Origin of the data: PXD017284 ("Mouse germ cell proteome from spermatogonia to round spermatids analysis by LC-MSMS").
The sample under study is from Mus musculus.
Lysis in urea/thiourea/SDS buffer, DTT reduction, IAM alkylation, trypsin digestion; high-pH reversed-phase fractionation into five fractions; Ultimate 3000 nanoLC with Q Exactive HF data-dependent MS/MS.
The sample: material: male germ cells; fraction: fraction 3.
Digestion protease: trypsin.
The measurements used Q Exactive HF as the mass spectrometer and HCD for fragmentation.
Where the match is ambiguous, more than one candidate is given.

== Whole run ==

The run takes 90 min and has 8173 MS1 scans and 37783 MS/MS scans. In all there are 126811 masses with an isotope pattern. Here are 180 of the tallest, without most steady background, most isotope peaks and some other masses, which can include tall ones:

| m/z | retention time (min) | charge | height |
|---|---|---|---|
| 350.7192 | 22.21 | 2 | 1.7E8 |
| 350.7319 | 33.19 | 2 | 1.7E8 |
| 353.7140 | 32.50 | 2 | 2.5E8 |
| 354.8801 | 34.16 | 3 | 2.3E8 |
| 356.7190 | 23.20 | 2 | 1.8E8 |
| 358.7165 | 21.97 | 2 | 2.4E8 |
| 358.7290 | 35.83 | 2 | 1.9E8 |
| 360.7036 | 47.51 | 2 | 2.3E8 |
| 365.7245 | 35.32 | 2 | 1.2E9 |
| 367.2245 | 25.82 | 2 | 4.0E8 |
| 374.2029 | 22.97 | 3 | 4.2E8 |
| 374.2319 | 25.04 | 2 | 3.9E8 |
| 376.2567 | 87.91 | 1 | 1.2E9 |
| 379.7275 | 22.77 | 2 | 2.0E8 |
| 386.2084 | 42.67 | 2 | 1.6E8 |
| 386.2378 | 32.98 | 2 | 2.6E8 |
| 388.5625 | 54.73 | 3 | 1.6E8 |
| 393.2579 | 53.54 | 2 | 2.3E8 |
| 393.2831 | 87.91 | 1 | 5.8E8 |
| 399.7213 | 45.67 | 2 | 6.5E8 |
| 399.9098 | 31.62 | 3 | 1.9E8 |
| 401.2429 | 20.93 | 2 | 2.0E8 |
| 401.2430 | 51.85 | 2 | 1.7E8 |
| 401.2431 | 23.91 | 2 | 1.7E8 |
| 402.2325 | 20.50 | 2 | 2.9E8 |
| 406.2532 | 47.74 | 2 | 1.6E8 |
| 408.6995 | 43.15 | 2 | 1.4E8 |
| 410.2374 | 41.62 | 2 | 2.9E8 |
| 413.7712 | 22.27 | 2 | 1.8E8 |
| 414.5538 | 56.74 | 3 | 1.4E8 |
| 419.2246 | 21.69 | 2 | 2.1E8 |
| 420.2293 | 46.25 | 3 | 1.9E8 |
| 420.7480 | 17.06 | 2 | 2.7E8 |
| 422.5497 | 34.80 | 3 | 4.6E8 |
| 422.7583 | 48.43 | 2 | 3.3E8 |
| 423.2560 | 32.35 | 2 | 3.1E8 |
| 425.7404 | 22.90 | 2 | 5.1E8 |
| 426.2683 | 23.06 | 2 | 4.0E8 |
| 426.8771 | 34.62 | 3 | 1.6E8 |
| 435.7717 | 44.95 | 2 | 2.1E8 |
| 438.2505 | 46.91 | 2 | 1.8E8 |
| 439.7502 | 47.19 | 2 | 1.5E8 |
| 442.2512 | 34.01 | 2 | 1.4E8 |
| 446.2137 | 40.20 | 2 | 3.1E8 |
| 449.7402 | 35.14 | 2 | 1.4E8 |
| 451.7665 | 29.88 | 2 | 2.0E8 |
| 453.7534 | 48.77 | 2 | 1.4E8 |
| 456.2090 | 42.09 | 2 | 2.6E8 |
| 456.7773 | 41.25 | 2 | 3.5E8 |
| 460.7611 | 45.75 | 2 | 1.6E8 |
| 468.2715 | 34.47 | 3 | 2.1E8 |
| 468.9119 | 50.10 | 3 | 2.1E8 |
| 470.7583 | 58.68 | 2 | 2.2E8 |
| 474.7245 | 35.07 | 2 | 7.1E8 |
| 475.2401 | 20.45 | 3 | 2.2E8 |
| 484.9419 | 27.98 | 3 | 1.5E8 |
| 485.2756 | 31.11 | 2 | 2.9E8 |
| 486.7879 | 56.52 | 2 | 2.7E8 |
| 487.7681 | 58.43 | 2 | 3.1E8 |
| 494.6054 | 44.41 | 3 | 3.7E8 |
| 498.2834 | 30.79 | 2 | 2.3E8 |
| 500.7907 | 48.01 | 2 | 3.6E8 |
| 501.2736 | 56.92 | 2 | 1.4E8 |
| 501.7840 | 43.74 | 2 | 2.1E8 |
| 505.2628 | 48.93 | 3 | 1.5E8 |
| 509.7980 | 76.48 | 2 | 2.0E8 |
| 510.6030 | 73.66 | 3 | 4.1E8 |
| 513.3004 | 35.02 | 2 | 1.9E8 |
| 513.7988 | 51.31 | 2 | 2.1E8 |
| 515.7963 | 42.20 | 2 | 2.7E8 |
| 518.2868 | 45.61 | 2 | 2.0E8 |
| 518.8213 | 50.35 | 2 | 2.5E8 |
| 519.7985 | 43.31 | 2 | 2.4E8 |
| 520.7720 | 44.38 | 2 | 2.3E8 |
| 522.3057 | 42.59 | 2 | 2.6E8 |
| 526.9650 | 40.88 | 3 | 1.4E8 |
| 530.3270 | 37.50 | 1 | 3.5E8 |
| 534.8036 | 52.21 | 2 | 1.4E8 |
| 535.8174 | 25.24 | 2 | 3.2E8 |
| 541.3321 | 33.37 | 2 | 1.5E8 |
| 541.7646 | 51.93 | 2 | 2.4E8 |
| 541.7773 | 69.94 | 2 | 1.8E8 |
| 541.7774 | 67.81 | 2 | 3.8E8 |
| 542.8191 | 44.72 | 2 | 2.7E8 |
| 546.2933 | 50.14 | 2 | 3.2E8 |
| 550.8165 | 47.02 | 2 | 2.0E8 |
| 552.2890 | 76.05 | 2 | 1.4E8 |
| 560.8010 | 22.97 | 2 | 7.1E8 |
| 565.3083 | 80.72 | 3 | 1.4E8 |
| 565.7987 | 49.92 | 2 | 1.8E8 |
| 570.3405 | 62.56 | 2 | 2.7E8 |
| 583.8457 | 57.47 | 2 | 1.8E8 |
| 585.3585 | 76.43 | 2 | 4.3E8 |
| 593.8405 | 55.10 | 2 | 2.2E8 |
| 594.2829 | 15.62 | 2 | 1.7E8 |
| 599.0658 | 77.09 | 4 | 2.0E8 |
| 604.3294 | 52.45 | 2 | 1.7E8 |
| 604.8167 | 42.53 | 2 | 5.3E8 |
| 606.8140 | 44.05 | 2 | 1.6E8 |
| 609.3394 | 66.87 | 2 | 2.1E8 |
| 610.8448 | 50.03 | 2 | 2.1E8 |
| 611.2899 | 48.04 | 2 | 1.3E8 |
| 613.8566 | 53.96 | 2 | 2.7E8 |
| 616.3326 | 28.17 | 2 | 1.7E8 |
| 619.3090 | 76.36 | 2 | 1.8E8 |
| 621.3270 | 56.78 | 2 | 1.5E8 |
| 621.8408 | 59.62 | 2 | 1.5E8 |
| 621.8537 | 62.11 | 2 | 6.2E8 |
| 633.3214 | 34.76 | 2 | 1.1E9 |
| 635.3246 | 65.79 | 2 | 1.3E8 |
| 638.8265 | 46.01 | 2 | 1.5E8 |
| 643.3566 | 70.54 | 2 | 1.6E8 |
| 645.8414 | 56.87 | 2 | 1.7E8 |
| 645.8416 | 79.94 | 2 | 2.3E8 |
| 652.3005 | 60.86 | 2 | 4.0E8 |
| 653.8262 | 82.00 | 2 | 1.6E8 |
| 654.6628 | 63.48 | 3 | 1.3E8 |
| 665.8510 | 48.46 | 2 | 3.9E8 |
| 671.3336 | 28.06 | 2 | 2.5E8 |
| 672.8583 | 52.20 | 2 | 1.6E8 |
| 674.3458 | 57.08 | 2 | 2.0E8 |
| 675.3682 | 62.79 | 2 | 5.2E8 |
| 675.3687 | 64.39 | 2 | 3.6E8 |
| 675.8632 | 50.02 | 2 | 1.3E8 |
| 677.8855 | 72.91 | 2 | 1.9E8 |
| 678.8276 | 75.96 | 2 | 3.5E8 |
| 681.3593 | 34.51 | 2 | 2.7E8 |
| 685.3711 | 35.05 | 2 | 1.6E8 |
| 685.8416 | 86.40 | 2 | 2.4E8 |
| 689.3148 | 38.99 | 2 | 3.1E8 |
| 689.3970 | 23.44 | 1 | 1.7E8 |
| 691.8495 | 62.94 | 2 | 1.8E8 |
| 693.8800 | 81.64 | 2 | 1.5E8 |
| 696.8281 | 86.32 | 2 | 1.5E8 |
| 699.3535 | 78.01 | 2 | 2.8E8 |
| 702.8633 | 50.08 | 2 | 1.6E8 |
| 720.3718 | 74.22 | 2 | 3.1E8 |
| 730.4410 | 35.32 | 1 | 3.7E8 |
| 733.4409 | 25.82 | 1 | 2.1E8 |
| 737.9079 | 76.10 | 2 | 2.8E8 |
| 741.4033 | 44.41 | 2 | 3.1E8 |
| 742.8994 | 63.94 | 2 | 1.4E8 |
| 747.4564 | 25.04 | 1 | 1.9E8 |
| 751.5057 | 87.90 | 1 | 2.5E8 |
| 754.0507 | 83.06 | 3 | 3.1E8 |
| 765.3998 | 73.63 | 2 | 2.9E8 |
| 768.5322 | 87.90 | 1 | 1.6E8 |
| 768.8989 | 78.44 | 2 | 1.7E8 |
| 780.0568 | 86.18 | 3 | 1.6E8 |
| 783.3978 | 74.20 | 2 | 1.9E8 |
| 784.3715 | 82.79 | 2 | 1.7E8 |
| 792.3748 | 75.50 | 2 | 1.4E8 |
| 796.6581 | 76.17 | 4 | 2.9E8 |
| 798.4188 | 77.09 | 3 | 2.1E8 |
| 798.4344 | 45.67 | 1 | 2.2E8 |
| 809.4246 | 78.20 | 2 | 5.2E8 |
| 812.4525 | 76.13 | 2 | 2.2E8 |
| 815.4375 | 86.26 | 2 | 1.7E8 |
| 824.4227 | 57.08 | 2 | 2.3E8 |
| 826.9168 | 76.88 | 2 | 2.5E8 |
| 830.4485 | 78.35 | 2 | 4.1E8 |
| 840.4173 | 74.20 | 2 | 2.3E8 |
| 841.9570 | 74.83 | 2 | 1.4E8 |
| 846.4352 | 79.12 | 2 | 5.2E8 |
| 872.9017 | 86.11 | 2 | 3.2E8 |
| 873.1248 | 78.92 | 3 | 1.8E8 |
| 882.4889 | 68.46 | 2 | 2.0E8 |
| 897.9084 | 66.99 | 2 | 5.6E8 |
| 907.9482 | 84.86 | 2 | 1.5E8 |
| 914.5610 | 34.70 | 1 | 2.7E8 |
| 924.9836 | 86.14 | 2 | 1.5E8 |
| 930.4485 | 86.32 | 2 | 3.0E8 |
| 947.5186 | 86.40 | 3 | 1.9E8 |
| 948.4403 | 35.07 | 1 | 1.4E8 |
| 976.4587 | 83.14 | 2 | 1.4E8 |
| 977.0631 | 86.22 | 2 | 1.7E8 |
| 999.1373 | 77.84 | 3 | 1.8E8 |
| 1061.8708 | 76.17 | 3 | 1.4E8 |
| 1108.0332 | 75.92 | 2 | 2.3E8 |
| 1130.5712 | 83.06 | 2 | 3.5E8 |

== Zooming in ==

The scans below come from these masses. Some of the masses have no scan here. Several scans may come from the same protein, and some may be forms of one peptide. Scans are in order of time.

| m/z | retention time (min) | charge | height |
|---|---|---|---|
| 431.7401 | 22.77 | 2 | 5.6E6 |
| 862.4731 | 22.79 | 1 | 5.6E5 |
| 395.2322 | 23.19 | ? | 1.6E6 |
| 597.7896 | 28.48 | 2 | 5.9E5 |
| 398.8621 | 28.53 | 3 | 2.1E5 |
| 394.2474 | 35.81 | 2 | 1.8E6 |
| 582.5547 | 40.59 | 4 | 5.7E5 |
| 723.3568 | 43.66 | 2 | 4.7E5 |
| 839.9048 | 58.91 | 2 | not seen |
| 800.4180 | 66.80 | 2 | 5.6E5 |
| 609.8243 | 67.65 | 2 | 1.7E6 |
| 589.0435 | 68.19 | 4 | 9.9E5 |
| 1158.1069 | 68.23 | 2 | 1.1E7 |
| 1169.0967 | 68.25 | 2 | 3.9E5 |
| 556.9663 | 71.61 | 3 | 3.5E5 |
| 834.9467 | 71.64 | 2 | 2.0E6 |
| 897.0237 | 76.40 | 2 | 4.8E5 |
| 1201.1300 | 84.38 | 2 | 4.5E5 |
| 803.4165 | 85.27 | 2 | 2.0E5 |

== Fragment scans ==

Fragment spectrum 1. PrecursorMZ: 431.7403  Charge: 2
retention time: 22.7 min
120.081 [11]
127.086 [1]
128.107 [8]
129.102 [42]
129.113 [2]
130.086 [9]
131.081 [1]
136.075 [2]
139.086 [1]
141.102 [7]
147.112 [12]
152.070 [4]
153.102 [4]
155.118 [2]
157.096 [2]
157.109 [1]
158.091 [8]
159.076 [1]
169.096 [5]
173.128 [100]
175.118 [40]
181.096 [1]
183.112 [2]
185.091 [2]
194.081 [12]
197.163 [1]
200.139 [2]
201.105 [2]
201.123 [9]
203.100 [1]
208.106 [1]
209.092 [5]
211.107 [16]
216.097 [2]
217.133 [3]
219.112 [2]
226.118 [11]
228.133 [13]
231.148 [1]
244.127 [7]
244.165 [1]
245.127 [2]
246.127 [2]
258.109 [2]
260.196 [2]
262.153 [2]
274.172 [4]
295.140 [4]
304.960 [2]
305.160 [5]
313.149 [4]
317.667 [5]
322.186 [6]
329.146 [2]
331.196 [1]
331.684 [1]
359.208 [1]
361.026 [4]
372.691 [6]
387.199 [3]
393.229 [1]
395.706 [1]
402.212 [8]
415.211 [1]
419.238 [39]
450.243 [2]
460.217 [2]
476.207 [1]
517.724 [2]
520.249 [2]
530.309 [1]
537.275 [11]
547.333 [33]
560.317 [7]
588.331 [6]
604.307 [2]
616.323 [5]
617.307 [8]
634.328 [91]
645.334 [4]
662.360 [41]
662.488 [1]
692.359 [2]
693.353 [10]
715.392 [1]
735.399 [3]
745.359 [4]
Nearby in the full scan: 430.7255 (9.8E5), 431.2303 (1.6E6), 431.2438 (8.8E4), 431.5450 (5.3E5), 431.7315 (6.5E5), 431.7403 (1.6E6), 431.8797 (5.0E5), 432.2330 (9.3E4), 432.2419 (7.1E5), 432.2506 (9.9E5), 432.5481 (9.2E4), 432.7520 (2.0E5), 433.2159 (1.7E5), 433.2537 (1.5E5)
Interpretation: SIDKPFR (almost certain, 99%)
Peak labels:
  120.081 imm. F
  129.113 imm. R
  157.109 y1-H2O
  158.091 y1-NH3
  173.128 a2
  175.118 y1
  183.112 b2-H2O
  201.123 b2
  217.133 int. PF-CO
  244.127 int. DK
  245.127 int. PF
  274.172 y4(2+)
  305.160 y2-NH3
  322.186 y2
  331.684 y5(2+)
  402.212 y3-NH3
  419.238 y3
  530.309 y4-NH3
  547.333 y4
  645.334 y5-NH3
  662.360 y5

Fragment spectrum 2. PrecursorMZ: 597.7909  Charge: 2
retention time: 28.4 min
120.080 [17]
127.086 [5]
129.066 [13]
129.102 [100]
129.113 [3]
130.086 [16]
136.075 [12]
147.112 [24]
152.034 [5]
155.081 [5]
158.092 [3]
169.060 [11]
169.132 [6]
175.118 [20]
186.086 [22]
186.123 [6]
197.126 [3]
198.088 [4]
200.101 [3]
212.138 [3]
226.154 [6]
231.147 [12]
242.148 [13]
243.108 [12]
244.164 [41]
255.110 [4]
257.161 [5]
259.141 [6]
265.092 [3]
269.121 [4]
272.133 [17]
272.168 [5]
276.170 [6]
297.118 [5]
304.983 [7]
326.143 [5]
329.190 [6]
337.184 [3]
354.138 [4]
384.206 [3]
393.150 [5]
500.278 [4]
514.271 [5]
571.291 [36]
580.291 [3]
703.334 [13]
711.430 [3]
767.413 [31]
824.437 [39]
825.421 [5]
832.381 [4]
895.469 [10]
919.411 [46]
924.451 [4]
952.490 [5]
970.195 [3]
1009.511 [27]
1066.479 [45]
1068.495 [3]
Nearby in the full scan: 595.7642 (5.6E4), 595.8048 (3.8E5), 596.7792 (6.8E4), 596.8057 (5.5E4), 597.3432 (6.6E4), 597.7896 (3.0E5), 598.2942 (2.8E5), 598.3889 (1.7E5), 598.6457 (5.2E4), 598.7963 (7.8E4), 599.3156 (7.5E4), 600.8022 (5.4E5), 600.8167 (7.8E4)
Interpretation: KFSETYYTR (almost certain, 99%)
Peak labels:
  120.080 imm. F
  129.113 imm. R
  136.075 imm. Y
  158.092 y1-NH3
  175.118 y1
  259.141 b2-NH3
  276.170 b2
  703.334 y5
  832.381 y6
  919.411 b7
  1066.479 y8

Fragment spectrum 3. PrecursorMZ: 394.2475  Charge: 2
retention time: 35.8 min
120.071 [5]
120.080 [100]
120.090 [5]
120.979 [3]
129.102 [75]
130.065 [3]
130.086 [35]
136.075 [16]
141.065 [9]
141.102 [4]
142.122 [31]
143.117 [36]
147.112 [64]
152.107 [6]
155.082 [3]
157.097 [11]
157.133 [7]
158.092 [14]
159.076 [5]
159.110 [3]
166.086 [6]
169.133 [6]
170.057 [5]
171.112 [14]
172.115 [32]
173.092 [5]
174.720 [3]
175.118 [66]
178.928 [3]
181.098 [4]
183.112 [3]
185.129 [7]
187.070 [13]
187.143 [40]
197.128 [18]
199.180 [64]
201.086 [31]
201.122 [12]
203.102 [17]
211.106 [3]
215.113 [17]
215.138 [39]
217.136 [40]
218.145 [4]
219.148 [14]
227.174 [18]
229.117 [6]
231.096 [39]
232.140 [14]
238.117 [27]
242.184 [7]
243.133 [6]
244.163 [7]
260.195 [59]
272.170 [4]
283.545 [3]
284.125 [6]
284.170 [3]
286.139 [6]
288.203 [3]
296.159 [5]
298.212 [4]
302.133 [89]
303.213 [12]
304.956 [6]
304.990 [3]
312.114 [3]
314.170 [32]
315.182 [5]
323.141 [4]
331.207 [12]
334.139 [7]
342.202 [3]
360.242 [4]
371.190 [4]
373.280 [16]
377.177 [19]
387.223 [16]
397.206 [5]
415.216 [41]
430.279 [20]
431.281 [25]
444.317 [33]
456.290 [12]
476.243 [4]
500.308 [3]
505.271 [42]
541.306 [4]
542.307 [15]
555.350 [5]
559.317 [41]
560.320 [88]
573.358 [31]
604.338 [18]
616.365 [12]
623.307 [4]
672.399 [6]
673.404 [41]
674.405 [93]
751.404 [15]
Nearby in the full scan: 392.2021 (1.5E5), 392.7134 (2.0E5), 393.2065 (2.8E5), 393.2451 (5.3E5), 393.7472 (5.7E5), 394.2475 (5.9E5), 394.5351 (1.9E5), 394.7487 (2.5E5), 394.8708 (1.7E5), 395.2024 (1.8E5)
Interpretation: LTEAILK (about even, 60%); or ITEALLK (less likely, 20%); or ITEALIK (less likely, 20%)
Peak labels under the best match:
  129.102 y1-H2O
  130.086 y1-NH3
  147.112 y1
  187.143 a2
  197.128 b2-H2O
  215.138 b2
  242.184 y2-H2O
  260.195 y2
  284.125 int. TEA-H2O
  296.159 int. EAI-H2O
  298.212 int. AIL
  302.133 int. TEA
  314.170 int. EAI
  373.280 y3
  387.223 a4
  397.206 b4-H2O
  415.216 b4
  444.317 y4
  555.350 y5-H2O
  573.358 y5
  674.405 y6

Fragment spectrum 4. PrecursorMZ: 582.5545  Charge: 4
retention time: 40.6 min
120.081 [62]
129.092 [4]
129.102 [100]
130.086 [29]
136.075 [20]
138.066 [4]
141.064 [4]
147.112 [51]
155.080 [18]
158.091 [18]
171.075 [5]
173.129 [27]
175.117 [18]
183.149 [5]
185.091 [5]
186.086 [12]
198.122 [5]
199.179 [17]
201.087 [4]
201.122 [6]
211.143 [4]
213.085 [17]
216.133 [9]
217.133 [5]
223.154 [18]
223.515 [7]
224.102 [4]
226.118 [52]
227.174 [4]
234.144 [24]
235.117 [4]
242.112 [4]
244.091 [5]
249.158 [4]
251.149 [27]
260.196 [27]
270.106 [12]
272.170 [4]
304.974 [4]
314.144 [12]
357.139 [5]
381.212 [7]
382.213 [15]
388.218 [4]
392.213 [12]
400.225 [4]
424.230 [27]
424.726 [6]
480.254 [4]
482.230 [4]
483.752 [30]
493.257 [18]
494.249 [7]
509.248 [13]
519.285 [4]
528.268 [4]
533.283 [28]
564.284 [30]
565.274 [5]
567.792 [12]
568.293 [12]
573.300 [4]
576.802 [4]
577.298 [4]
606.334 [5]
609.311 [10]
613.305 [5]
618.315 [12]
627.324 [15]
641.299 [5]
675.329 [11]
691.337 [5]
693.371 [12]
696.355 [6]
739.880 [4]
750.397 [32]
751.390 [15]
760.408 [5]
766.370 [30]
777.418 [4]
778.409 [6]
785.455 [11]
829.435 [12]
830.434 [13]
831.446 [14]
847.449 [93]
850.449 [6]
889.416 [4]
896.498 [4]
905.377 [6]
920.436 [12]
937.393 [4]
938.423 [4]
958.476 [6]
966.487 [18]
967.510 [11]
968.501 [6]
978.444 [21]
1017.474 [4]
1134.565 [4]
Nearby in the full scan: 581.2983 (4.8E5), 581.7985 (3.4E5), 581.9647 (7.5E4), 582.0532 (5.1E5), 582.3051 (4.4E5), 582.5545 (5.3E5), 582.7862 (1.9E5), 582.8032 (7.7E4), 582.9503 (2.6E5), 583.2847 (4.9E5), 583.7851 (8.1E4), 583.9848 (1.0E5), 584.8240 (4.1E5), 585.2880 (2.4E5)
Interpretation: DKRPLSGPDVSTPQPGSLTSGTK picked at isotope +2 (almost certain, 99%)
Peak labels:
  129.102 y1-H2O
  130.086 y1-NH3
  147.112 y1
  155.080 int. GP
  173.129 int. LS-CO
  183.149 int. PL-CO
  185.091 int. PD-CO
  201.122 int. LS
  211.143 int. PL
  213.085 int. PD
  216.133 a2
  224.102 int. SGP-H2O
  226.118 b2-H2O
  242.112 int. SGP
  270.106 int. GPD
  357.139 int. SGPD
  382.213 b3-H2O
  392.213 y4
  400.225 b3
  424.230 y9(2+)
  480.254 b4-NH3
  483.752 b9(2+)
  493.257 y5
  528.268 y11-NH3(2+)
  533.283 b10(2+)
  567.792 b11-H2O(2+)
  568.293 b11-NH3(2+)
  576.802 b11(2+)
  577.298 b11(2+) isotope
  606.334 y6
  618.315 b12-H2O(2+)
  627.324 b12(2+)
  693.371 y7
  739.880 b14(2+)
  750.397 y8
  829.435 y9-H2O
  830.434 y9-NH3
  847.449 y9
  958.476 y10-NH3
  966.487 b9
  967.510 b19(2+)

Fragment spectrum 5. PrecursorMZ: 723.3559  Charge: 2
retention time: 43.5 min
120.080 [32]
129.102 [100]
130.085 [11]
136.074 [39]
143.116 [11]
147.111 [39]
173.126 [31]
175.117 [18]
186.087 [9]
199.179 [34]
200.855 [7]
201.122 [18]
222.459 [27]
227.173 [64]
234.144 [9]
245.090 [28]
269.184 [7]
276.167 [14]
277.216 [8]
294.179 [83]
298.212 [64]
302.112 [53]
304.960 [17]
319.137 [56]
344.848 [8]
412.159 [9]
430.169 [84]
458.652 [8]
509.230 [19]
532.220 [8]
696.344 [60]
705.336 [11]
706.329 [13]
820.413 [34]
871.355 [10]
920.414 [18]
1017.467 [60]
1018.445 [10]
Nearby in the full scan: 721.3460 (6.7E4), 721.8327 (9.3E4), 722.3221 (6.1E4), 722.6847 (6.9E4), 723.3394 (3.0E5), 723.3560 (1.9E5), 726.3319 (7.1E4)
Interpretation: LLAMPPNETC[Carbamidomethyl]TAK (highly likely, 90%)
Peak labels:
  129.102 y1-H2O
  130.085 y1-NH3
  147.111 y1
  199.179 a2
  201.122 y2-NH3
  227.173 b2
  298.212 b3
  509.230 y9(2+)
  920.414 y8
  1017.467 y9

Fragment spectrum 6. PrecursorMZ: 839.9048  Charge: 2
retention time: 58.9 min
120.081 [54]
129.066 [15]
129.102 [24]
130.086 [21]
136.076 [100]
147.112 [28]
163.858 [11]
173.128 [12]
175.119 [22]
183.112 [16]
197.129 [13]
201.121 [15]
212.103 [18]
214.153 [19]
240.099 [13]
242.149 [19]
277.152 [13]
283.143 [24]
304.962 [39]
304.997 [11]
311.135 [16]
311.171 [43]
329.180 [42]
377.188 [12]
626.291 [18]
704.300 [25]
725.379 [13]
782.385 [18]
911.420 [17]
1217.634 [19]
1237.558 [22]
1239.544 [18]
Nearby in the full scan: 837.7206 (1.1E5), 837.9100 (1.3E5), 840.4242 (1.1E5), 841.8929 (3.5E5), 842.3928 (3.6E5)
Interpretation: VTQLYYEGVGMQYK (almost certain, 99%)
Peak labels:
  129.102 y1-H2O
  130.086 y1-NH3
  136.076 imm. Y
  147.112 y1
  173.128 a2
  183.112 b2-H2O
  201.121 b2
  214.153 int. QL-CO
  242.149 int. QL
  277.152 int. LY
  311.171 b3-H2O
  329.180 b3
  626.291 y5
  725.379 y6
  782.385 y7
  911.420 y8
  1237.558 y10

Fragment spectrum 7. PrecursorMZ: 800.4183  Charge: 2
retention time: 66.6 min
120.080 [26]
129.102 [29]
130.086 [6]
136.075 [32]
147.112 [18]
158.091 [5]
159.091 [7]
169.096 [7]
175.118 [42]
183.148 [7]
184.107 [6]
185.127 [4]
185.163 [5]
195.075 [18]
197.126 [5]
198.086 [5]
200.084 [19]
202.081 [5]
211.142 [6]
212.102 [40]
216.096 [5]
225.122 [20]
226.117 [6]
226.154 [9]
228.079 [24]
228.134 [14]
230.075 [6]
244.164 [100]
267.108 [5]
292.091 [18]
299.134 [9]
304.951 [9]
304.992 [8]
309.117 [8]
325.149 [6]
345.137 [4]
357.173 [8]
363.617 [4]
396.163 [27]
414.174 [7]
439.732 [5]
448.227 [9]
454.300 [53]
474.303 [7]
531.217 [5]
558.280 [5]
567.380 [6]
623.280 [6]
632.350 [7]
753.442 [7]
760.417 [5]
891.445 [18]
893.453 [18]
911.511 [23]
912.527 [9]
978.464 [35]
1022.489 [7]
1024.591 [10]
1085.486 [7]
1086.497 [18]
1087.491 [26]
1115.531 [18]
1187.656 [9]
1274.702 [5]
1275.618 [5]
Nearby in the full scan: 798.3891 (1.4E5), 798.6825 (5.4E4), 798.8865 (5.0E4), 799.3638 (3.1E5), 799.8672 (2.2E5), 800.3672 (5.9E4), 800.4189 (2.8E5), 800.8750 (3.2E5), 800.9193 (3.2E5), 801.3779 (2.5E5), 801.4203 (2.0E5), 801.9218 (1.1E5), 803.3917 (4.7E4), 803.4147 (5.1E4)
Interpretation: NPNSYLSAGEIPLPK (almost certain, 99%)
Peak labels:
  129.102 y1-H2O
  130.086 y1-NH3
  136.075 imm. Y
  147.112 y1
  184.107 a2
  195.075 b2-NH3
  198.086 int. SAG-H2O
  212.102 b2
  216.096 int. SAG
  226.154 y2-H2O
  244.164 y2
  299.134 int. PNS
  309.117 b3-NH3
  345.137 int. SAGE
  454.300 y4
  567.380 y5
  753.442 y7
  911.511 y9
  1024.591 y10
  1187.656 y11
  1274.702 y12

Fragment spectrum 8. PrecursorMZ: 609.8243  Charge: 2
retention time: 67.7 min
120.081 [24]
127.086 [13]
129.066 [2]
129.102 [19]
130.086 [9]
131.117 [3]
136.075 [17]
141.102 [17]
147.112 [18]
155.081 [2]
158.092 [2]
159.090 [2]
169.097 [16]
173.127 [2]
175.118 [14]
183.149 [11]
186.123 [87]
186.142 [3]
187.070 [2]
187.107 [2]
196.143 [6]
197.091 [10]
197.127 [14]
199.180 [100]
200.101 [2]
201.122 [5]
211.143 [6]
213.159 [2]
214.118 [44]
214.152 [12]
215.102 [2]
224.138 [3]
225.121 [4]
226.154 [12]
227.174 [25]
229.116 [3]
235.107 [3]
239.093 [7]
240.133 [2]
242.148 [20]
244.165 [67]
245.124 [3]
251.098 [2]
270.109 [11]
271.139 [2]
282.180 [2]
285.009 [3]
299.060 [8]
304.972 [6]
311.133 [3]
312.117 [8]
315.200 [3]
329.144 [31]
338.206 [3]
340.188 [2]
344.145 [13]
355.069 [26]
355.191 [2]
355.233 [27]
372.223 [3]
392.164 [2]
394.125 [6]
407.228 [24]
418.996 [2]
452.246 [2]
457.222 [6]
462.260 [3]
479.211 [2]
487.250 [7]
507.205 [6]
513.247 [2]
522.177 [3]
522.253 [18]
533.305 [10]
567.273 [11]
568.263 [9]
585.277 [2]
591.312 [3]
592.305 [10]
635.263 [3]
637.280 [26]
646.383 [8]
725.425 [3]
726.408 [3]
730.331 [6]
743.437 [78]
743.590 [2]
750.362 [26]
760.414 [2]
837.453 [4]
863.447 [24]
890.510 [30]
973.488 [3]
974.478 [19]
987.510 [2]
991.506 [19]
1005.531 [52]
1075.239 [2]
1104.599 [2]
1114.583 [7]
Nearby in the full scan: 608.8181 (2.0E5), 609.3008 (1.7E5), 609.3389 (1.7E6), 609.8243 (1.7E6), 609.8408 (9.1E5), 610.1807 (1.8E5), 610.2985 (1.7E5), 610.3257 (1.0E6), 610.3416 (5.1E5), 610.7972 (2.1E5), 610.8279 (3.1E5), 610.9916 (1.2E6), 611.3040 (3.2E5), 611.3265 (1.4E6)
Interpretation: NVDFPIASLSR (almost certain, 99%)
Peak labels:
  120.081 imm. F
  158.092 y1-NH3
  175.118 y1
  186.123 a2
  197.091 b2-NH3
  214.118 b2
  245.124 y2-NH3
  282.180 int. PIA
  311.133 b3-H2O
  312.117 b3-NH3
  329.144 b3
  372.223 y7(2+)
  462.260 y4
  533.305 y5
  646.383 y6
  725.425 y7-H2O
  726.408 y7-NH3
  743.437 y7
  890.510 y8
  1005.531 y9
  1104.599 y10
Probable co-eluting peptide: IIQLLDDYPK (2+, m/z 609.34): y1 147.112, b2 227.174, y2 244.165, b3 355.233, y3 407.228, y4 522.253, y5 637.280, y6 750.362, y7 863.447, y8 991.506

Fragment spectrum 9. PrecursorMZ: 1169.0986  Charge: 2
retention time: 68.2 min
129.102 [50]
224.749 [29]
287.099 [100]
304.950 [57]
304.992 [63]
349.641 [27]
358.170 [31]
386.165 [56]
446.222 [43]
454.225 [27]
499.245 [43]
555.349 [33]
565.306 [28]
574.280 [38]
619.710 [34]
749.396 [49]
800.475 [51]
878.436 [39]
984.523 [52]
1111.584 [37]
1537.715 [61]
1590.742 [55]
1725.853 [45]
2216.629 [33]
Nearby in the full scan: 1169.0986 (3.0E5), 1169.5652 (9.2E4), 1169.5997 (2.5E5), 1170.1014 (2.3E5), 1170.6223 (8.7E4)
Interpretation: DGNVLLHEMQIQHPTASLIAK and a sodium ion in place of a proton (+21.982 Da), position not fixed by the fragments (less likely, 30%); or DGNVLLHEMQIQHPTASIIAK + a sodium ion in place of a proton (+21.982 Da) (site open) (less likely, 10%)
Peak labels under the best match:
  129.102 y1-H2O
  287.099 b3
  358.170 a4
  386.165 b4
  499.245 b5
  749.396 b7
  800.475 y8
  1111.584 y20(2+)
  1537.715 b13
  1725.853 y15

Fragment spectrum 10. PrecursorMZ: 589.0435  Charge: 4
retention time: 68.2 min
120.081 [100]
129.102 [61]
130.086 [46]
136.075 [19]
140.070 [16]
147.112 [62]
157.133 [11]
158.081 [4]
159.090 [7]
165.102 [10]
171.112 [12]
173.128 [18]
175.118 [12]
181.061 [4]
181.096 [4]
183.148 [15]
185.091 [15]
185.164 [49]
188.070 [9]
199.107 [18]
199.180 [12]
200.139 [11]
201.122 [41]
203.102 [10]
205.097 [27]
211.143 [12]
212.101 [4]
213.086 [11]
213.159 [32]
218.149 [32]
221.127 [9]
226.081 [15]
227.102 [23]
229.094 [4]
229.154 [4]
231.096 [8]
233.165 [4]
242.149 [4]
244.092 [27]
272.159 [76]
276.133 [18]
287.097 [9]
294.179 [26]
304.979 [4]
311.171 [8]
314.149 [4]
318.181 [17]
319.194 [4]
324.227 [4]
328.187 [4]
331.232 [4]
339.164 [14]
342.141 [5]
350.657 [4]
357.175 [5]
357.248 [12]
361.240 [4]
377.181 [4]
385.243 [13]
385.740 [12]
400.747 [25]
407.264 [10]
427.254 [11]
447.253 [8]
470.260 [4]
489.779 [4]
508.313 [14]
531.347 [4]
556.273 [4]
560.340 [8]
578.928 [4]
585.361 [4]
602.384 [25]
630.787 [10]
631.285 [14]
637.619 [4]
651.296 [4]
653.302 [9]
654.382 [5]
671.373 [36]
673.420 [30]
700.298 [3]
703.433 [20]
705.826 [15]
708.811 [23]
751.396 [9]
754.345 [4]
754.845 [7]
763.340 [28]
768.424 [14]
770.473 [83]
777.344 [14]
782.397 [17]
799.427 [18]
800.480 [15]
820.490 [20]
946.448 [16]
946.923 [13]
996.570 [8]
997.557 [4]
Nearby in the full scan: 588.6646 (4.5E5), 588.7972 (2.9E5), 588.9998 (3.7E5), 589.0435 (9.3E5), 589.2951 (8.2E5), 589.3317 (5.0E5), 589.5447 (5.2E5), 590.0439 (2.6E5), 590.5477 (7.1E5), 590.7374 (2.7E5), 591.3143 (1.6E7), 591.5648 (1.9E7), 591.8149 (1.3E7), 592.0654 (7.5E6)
Interpretation: DGNVLLHEMQIQHPTASLIAK and a calcium ion in place of two protons (+37.947 Da), position not fixed by the fragments (less likely, 30%); or DGNVLLHEMQIQHPTASIIAK + a calcium ion in place of two protons (+37.947 Da) (site open) (less likely, 10%)
Peak labels under the best match:
  129.102 y1-H2O
  130.086 y1-NH3
  147.112 y1
  200.139 y2-H2O
  201.122 y2-NH3
  218.149 y2
  272.159 int. ASL
  287.097 b3
  331.232 y3
  357.175 int. PTAS
  385.243 int. ASLI
  400.747 y8(2+)
  470.260 int. PTASL
  531.347 y5
  585.361 y6-NH3
  602.384 y6
  700.298 b12-NH3(2+)
  703.433 y7
  708.811 b12(2+)
  777.344 b13(2+)
  800.480 y8
  946.923 b17-NH3(2+)

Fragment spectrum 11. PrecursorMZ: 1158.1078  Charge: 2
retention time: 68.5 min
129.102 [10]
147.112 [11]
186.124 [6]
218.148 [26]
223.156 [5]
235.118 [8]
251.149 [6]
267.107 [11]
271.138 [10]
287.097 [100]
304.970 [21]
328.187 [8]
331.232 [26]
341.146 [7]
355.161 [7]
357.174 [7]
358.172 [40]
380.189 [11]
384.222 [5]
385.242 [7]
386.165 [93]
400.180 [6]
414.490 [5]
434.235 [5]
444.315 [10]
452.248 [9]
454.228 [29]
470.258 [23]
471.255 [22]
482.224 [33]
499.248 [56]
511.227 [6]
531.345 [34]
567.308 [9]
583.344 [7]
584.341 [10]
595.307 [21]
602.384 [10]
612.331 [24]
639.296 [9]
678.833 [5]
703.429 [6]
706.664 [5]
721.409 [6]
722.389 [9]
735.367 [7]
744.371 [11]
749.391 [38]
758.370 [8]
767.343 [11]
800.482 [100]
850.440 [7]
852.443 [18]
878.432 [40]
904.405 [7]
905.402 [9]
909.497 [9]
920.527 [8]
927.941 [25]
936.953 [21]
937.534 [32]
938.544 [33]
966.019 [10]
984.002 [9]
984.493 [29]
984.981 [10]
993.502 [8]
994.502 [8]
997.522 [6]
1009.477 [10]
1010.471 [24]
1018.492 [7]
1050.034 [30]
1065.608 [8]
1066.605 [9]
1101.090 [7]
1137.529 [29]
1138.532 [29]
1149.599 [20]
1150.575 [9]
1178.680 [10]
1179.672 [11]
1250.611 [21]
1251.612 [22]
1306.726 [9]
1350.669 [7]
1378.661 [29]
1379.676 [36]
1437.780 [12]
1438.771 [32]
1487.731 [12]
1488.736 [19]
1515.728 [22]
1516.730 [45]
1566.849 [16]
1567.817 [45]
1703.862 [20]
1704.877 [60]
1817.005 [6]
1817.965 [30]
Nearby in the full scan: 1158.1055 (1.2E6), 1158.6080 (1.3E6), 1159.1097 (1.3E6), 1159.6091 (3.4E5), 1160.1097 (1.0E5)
Interpretation: DGNVLLHEMQIQHPTASLIAK (about even, 60%); or DGNVLLHEMQIQHPTASIIAK (less likely, 35%)
Peak labels under the best match:
  129.102 y1-H2O
  147.112 y1
  218.148 y2
  223.156 int. LH-CO
  235.118 int. HP
  251.149 int. LH
  267.107 int. HE
  271.138 int. GNV
  287.097 b3
  331.232 y3
  357.174 int. PTAS
  358.172 a4
  380.189 int. LHE
  384.222 int. GNVL
  385.242 int. ASLI
  386.165 b4
  444.315 y4
  470.258 int. PTASL
  471.255 a5
  482.224 b5-NH3
  499.248 b5
  511.227 int. LHEM
  531.345 y5
  583.344 int. PTASLI
  595.307 b6-NH3
  602.384 y6
  612.331 b6
  703.429 y7
  749.391 b7
  758.370 b13(2+)
  800.482 y8
  850.440 a8
  852.443 y15(2+)
  878.432 b8
  927.941 b17-NH3(2+)
  937.534 y9
  938.544 y9 isotope
  1009.477 b9
  1065.608 y10
  1066.605 y10 isotope
  1137.529 b10
  1138.532 b10 isotope
  1149.599 prec-NH3(2+)
  1178.680 y11
  1250.611 b11
  1251.612 b11 isotope
  1306.726 y12
  1350.669 a12
  1378.661 b12
  1379.676 b12 isotope
  1437.780 y13
  1487.731 a13
  1488.736 a13 isotope
  1515.728 b13
  1703.862 y15

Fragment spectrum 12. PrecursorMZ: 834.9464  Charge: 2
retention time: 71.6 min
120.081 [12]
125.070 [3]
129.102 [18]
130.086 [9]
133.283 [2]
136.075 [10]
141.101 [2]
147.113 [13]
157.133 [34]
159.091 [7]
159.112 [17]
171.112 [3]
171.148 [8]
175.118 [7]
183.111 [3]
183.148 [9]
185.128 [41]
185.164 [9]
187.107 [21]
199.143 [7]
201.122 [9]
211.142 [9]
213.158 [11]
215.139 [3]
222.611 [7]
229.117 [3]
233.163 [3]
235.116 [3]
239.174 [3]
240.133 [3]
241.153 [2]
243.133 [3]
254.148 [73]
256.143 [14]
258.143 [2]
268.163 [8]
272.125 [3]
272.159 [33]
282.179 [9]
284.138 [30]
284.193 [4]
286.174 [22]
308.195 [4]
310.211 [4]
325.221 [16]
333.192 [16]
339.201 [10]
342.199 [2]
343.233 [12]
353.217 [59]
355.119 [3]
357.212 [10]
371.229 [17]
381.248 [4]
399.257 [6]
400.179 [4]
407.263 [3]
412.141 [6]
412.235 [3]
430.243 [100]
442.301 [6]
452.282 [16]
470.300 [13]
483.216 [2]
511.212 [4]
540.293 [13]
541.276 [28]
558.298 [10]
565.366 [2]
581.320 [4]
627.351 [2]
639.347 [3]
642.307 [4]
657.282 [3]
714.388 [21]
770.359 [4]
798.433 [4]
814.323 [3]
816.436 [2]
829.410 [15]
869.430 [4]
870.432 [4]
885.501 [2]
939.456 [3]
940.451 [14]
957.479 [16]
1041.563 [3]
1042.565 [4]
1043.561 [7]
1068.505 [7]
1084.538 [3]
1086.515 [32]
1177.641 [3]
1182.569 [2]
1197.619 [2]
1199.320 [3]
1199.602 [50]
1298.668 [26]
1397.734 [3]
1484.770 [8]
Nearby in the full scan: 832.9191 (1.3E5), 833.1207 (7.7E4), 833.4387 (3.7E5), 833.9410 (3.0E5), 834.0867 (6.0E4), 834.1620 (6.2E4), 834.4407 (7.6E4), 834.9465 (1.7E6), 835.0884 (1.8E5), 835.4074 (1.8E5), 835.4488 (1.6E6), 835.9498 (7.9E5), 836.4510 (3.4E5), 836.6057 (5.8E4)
Interpretation: ALSVVLEQDGVQPWK (almost certain, 99%)
Peak labels:
  129.102 y1-H2O
  130.086 y1-NH3
  147.113 y1
  157.133 a2
  159.091 imm. W
  159.112 int. SV-CO
  171.148 int. VV-CO
  183.111 int. LS-H2O
  185.128 b2
  185.164 int. VL-CO
  187.107 int. SV
  199.143 int. VV
  201.122 int. LS
  213.158 int. VL
  215.139 int. LE-CO
  243.133 int. LE
  254.148 b3-H2O
  256.143 int. PW-CO
  268.163 int. SVV-H2O
  272.125 int. DGV
  272.159 b3
  284.138 int. PW
  286.174 int. SVV
  333.192 y2
  342.199 int. VLE
  343.233 a4
  353.217 b4-H2O
  371.229 b4
  399.257 int. LSVV
  400.179 int. QDGV
  412.235 y3-H2O
  430.243 y3
  442.301 a5
  452.282 b5-H2O
  470.300 b5
  540.293 y4-H2O
  541.276 y4-NH3
  558.298 y4
  565.366 b6-H2O
  714.388 y6
  829.410 y7
  939.456 y8-H2O
  940.451 y8-NH3
  957.479 y8
  1068.505 y9-H2O
  1086.515 y9
  1182.569 y10-NH3
  1199.602 y10
  1298.668 y11
  1397.734 y12
  1484.770 y13

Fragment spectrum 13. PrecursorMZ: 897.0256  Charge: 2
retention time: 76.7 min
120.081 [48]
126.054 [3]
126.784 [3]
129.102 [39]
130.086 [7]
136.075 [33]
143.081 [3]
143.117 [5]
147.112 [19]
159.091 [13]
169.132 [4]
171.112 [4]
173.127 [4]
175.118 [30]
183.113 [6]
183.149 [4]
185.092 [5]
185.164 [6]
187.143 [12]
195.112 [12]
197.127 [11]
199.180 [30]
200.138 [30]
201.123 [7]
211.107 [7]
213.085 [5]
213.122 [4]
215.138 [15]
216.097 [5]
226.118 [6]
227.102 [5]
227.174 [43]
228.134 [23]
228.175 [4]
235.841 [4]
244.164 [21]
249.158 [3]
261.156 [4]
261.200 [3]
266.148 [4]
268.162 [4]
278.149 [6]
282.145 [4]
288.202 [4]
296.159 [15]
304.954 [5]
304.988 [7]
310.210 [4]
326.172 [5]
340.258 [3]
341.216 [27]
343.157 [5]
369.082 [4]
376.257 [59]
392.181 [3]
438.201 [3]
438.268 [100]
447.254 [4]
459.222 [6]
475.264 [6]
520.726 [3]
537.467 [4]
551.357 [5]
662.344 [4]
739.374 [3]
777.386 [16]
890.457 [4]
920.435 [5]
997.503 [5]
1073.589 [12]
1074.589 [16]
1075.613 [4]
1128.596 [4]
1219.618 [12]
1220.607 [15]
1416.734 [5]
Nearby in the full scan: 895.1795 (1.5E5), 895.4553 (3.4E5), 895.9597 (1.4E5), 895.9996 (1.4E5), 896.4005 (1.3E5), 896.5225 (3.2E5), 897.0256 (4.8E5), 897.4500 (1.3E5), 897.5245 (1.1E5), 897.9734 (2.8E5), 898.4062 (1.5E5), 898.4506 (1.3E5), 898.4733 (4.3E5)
Interpretation: LLLTSQEETILLPPPK picked at isotope +1 (almost certain, 99%)
Peak labels:
  129.102 y1-H2O
  130.086 y1-NH3
  147.112 y1
  199.180 a2
  227.174 b2
  228.175 b2 isotope
  244.164 y2
  340.258 b3
  341.216 y3
  438.268 y4
  551.357 y5

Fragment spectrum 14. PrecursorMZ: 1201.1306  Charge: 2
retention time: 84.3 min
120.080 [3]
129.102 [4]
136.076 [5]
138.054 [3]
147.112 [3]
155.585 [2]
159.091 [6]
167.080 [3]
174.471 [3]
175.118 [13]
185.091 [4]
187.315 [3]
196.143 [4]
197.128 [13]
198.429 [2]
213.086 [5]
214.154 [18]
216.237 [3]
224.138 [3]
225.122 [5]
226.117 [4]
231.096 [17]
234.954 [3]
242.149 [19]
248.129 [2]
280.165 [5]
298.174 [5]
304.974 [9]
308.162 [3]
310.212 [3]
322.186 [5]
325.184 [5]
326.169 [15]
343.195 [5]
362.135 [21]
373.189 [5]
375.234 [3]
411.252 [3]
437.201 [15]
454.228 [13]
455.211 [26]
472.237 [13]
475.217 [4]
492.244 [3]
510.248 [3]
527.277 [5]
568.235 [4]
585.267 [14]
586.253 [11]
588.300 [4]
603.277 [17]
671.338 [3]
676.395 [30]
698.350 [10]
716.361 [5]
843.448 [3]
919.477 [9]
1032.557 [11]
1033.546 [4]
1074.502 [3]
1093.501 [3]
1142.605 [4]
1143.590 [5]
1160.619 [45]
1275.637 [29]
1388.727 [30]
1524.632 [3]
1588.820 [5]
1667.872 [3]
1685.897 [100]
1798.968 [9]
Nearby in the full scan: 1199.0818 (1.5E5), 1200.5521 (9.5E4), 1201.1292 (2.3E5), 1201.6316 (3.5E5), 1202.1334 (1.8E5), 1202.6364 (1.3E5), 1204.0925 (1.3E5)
Interpretation: QLTEMLPSILN[Deamidated]QLGADSLTSLR (almost certain, 99%)
Peak labels:
  167.080 int. PS-H2O
  175.118 y1
  185.091 int. PS
  213.086 int. TE-H2O
  214.154 a2
  224.138 b2-H2O
  225.122 b2-NH3
  231.096 int. TE
  242.149 b2
  280.165 int. LPS-H2O
  298.174 int. LPS
  325.184 b3-H2O
  326.169 b3-NH3
  343.195 b3
  362.135 int. TEM
  375.234 y3
  454.228 b4-H2O
  455.211 b4-NH3
  472.237 b4
  475.217 int. LTEM
  585.267 b5-H2O
  586.253 b5-NH3
  603.277 b5
  676.395 y6
  698.350 b6-H2O
  716.361 b6
  843.448 y16(2+)
  919.477 y9
  1032.557 y10
  1142.605 y11-H2O
  1143.590 y11-NH3
  1160.619 y11
  1275.637 y12
  1388.727 y13
  1667.872 y16-H2O
  1685.897 y16
  1798.968 y17

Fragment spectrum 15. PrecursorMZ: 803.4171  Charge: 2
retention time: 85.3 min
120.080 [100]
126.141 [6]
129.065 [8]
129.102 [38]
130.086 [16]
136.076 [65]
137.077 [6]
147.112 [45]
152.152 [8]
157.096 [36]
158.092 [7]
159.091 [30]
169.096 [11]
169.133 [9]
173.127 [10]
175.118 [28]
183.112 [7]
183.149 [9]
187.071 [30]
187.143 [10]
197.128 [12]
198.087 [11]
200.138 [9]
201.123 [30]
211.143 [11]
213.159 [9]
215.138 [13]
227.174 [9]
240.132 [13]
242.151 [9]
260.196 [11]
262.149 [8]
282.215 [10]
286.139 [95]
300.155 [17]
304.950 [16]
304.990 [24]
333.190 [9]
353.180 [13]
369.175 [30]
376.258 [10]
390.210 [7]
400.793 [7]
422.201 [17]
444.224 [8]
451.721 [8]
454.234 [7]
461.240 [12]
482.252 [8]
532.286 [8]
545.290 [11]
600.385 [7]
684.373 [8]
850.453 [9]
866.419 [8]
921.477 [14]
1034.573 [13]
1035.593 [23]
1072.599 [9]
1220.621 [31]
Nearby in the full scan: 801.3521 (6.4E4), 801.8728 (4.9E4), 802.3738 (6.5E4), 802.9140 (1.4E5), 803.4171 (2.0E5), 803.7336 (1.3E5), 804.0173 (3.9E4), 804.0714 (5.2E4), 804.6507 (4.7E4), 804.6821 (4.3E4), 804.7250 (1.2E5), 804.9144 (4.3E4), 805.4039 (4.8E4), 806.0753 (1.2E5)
Interpretation: unidentified

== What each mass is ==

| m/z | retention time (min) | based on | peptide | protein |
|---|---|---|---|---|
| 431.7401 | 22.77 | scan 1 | SIDKPFR | Hbs1l |
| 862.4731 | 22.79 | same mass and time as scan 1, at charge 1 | SIDKPFR | Hbs1l |
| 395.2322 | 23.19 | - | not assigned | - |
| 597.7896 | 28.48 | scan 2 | KFSETYYTR | Zmym5 |
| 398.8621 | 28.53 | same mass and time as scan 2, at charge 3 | KFSETYYTR | Zmym5 |
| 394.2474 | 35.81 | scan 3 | LTEAILK (I or L uncertain) | Hbs1l (or a close relative) |
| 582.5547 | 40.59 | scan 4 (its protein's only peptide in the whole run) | DKRPLSGPDVSTPQPGSLTSGTK picked at isotope +2 | Pak4 (rests on one peptide) |
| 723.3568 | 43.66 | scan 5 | LLAMPPNETC[Carbamidomethyl]TAK | Hbs1l |
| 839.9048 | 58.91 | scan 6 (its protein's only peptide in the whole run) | VTQLYYEGVGMQYK | Ttc3 (rests on one peptide) |
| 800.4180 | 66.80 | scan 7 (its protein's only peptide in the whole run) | NPNSYLSAGEIPLPK | Gpr107 (rests on one peptide) |
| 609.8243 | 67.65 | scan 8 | NVDFPIASLSR | Zmym5 |
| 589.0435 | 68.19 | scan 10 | DGNVLLHEMQIQHPTASLIAK plus a calcium ion in place of two protons (+37.947 Da), site not determined (only a guess) | Cct6a (or a close relative), if the peptide is right |
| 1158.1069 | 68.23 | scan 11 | DGNVLLHEMQIQHPTASLIAK (I or L uncertain) | Cct6a (or a close relative) |
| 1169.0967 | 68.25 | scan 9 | DGNVLLHEMQIQHPTASLIAK and a sodium ion in place of a proton (+21.982 Da), position not fixed by the fragments (only a guess) | Cct6a (or a close relative), if the peptide is right |
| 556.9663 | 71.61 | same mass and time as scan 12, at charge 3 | ALSVVLEQDGVQPWK | Hbs1l |
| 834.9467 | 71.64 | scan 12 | ALSVVLEQDGVQPWK | Hbs1l |
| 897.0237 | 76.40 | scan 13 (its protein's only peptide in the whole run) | LLLTSQEETILLPPPK picked at isotope +1 | Ptcd1 (rests on one peptide) |
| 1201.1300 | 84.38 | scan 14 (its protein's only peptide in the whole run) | QLTEMLPSILN[Deamidated]QLGADSLTSLR | Btf3 (rests on one peptide) |
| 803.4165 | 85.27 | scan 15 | not assigned | - |

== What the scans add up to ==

- Scans 1, 3, 5 and 12: 4 peptides of HBS1-like protein (Hbs1l, Q69ZS7). These scans cover residues 97-103, 111-125, 481-487 and 518-530 of its 682 residues. 1 of the peptides could also come from a close relative.
- Scans 2 and 8: 2 peptides of Zinc finger MYM-type protein 5 (Zmym5, Q3U2E2). These scans cover residues 123-133 and 523-531 of its 627 residues.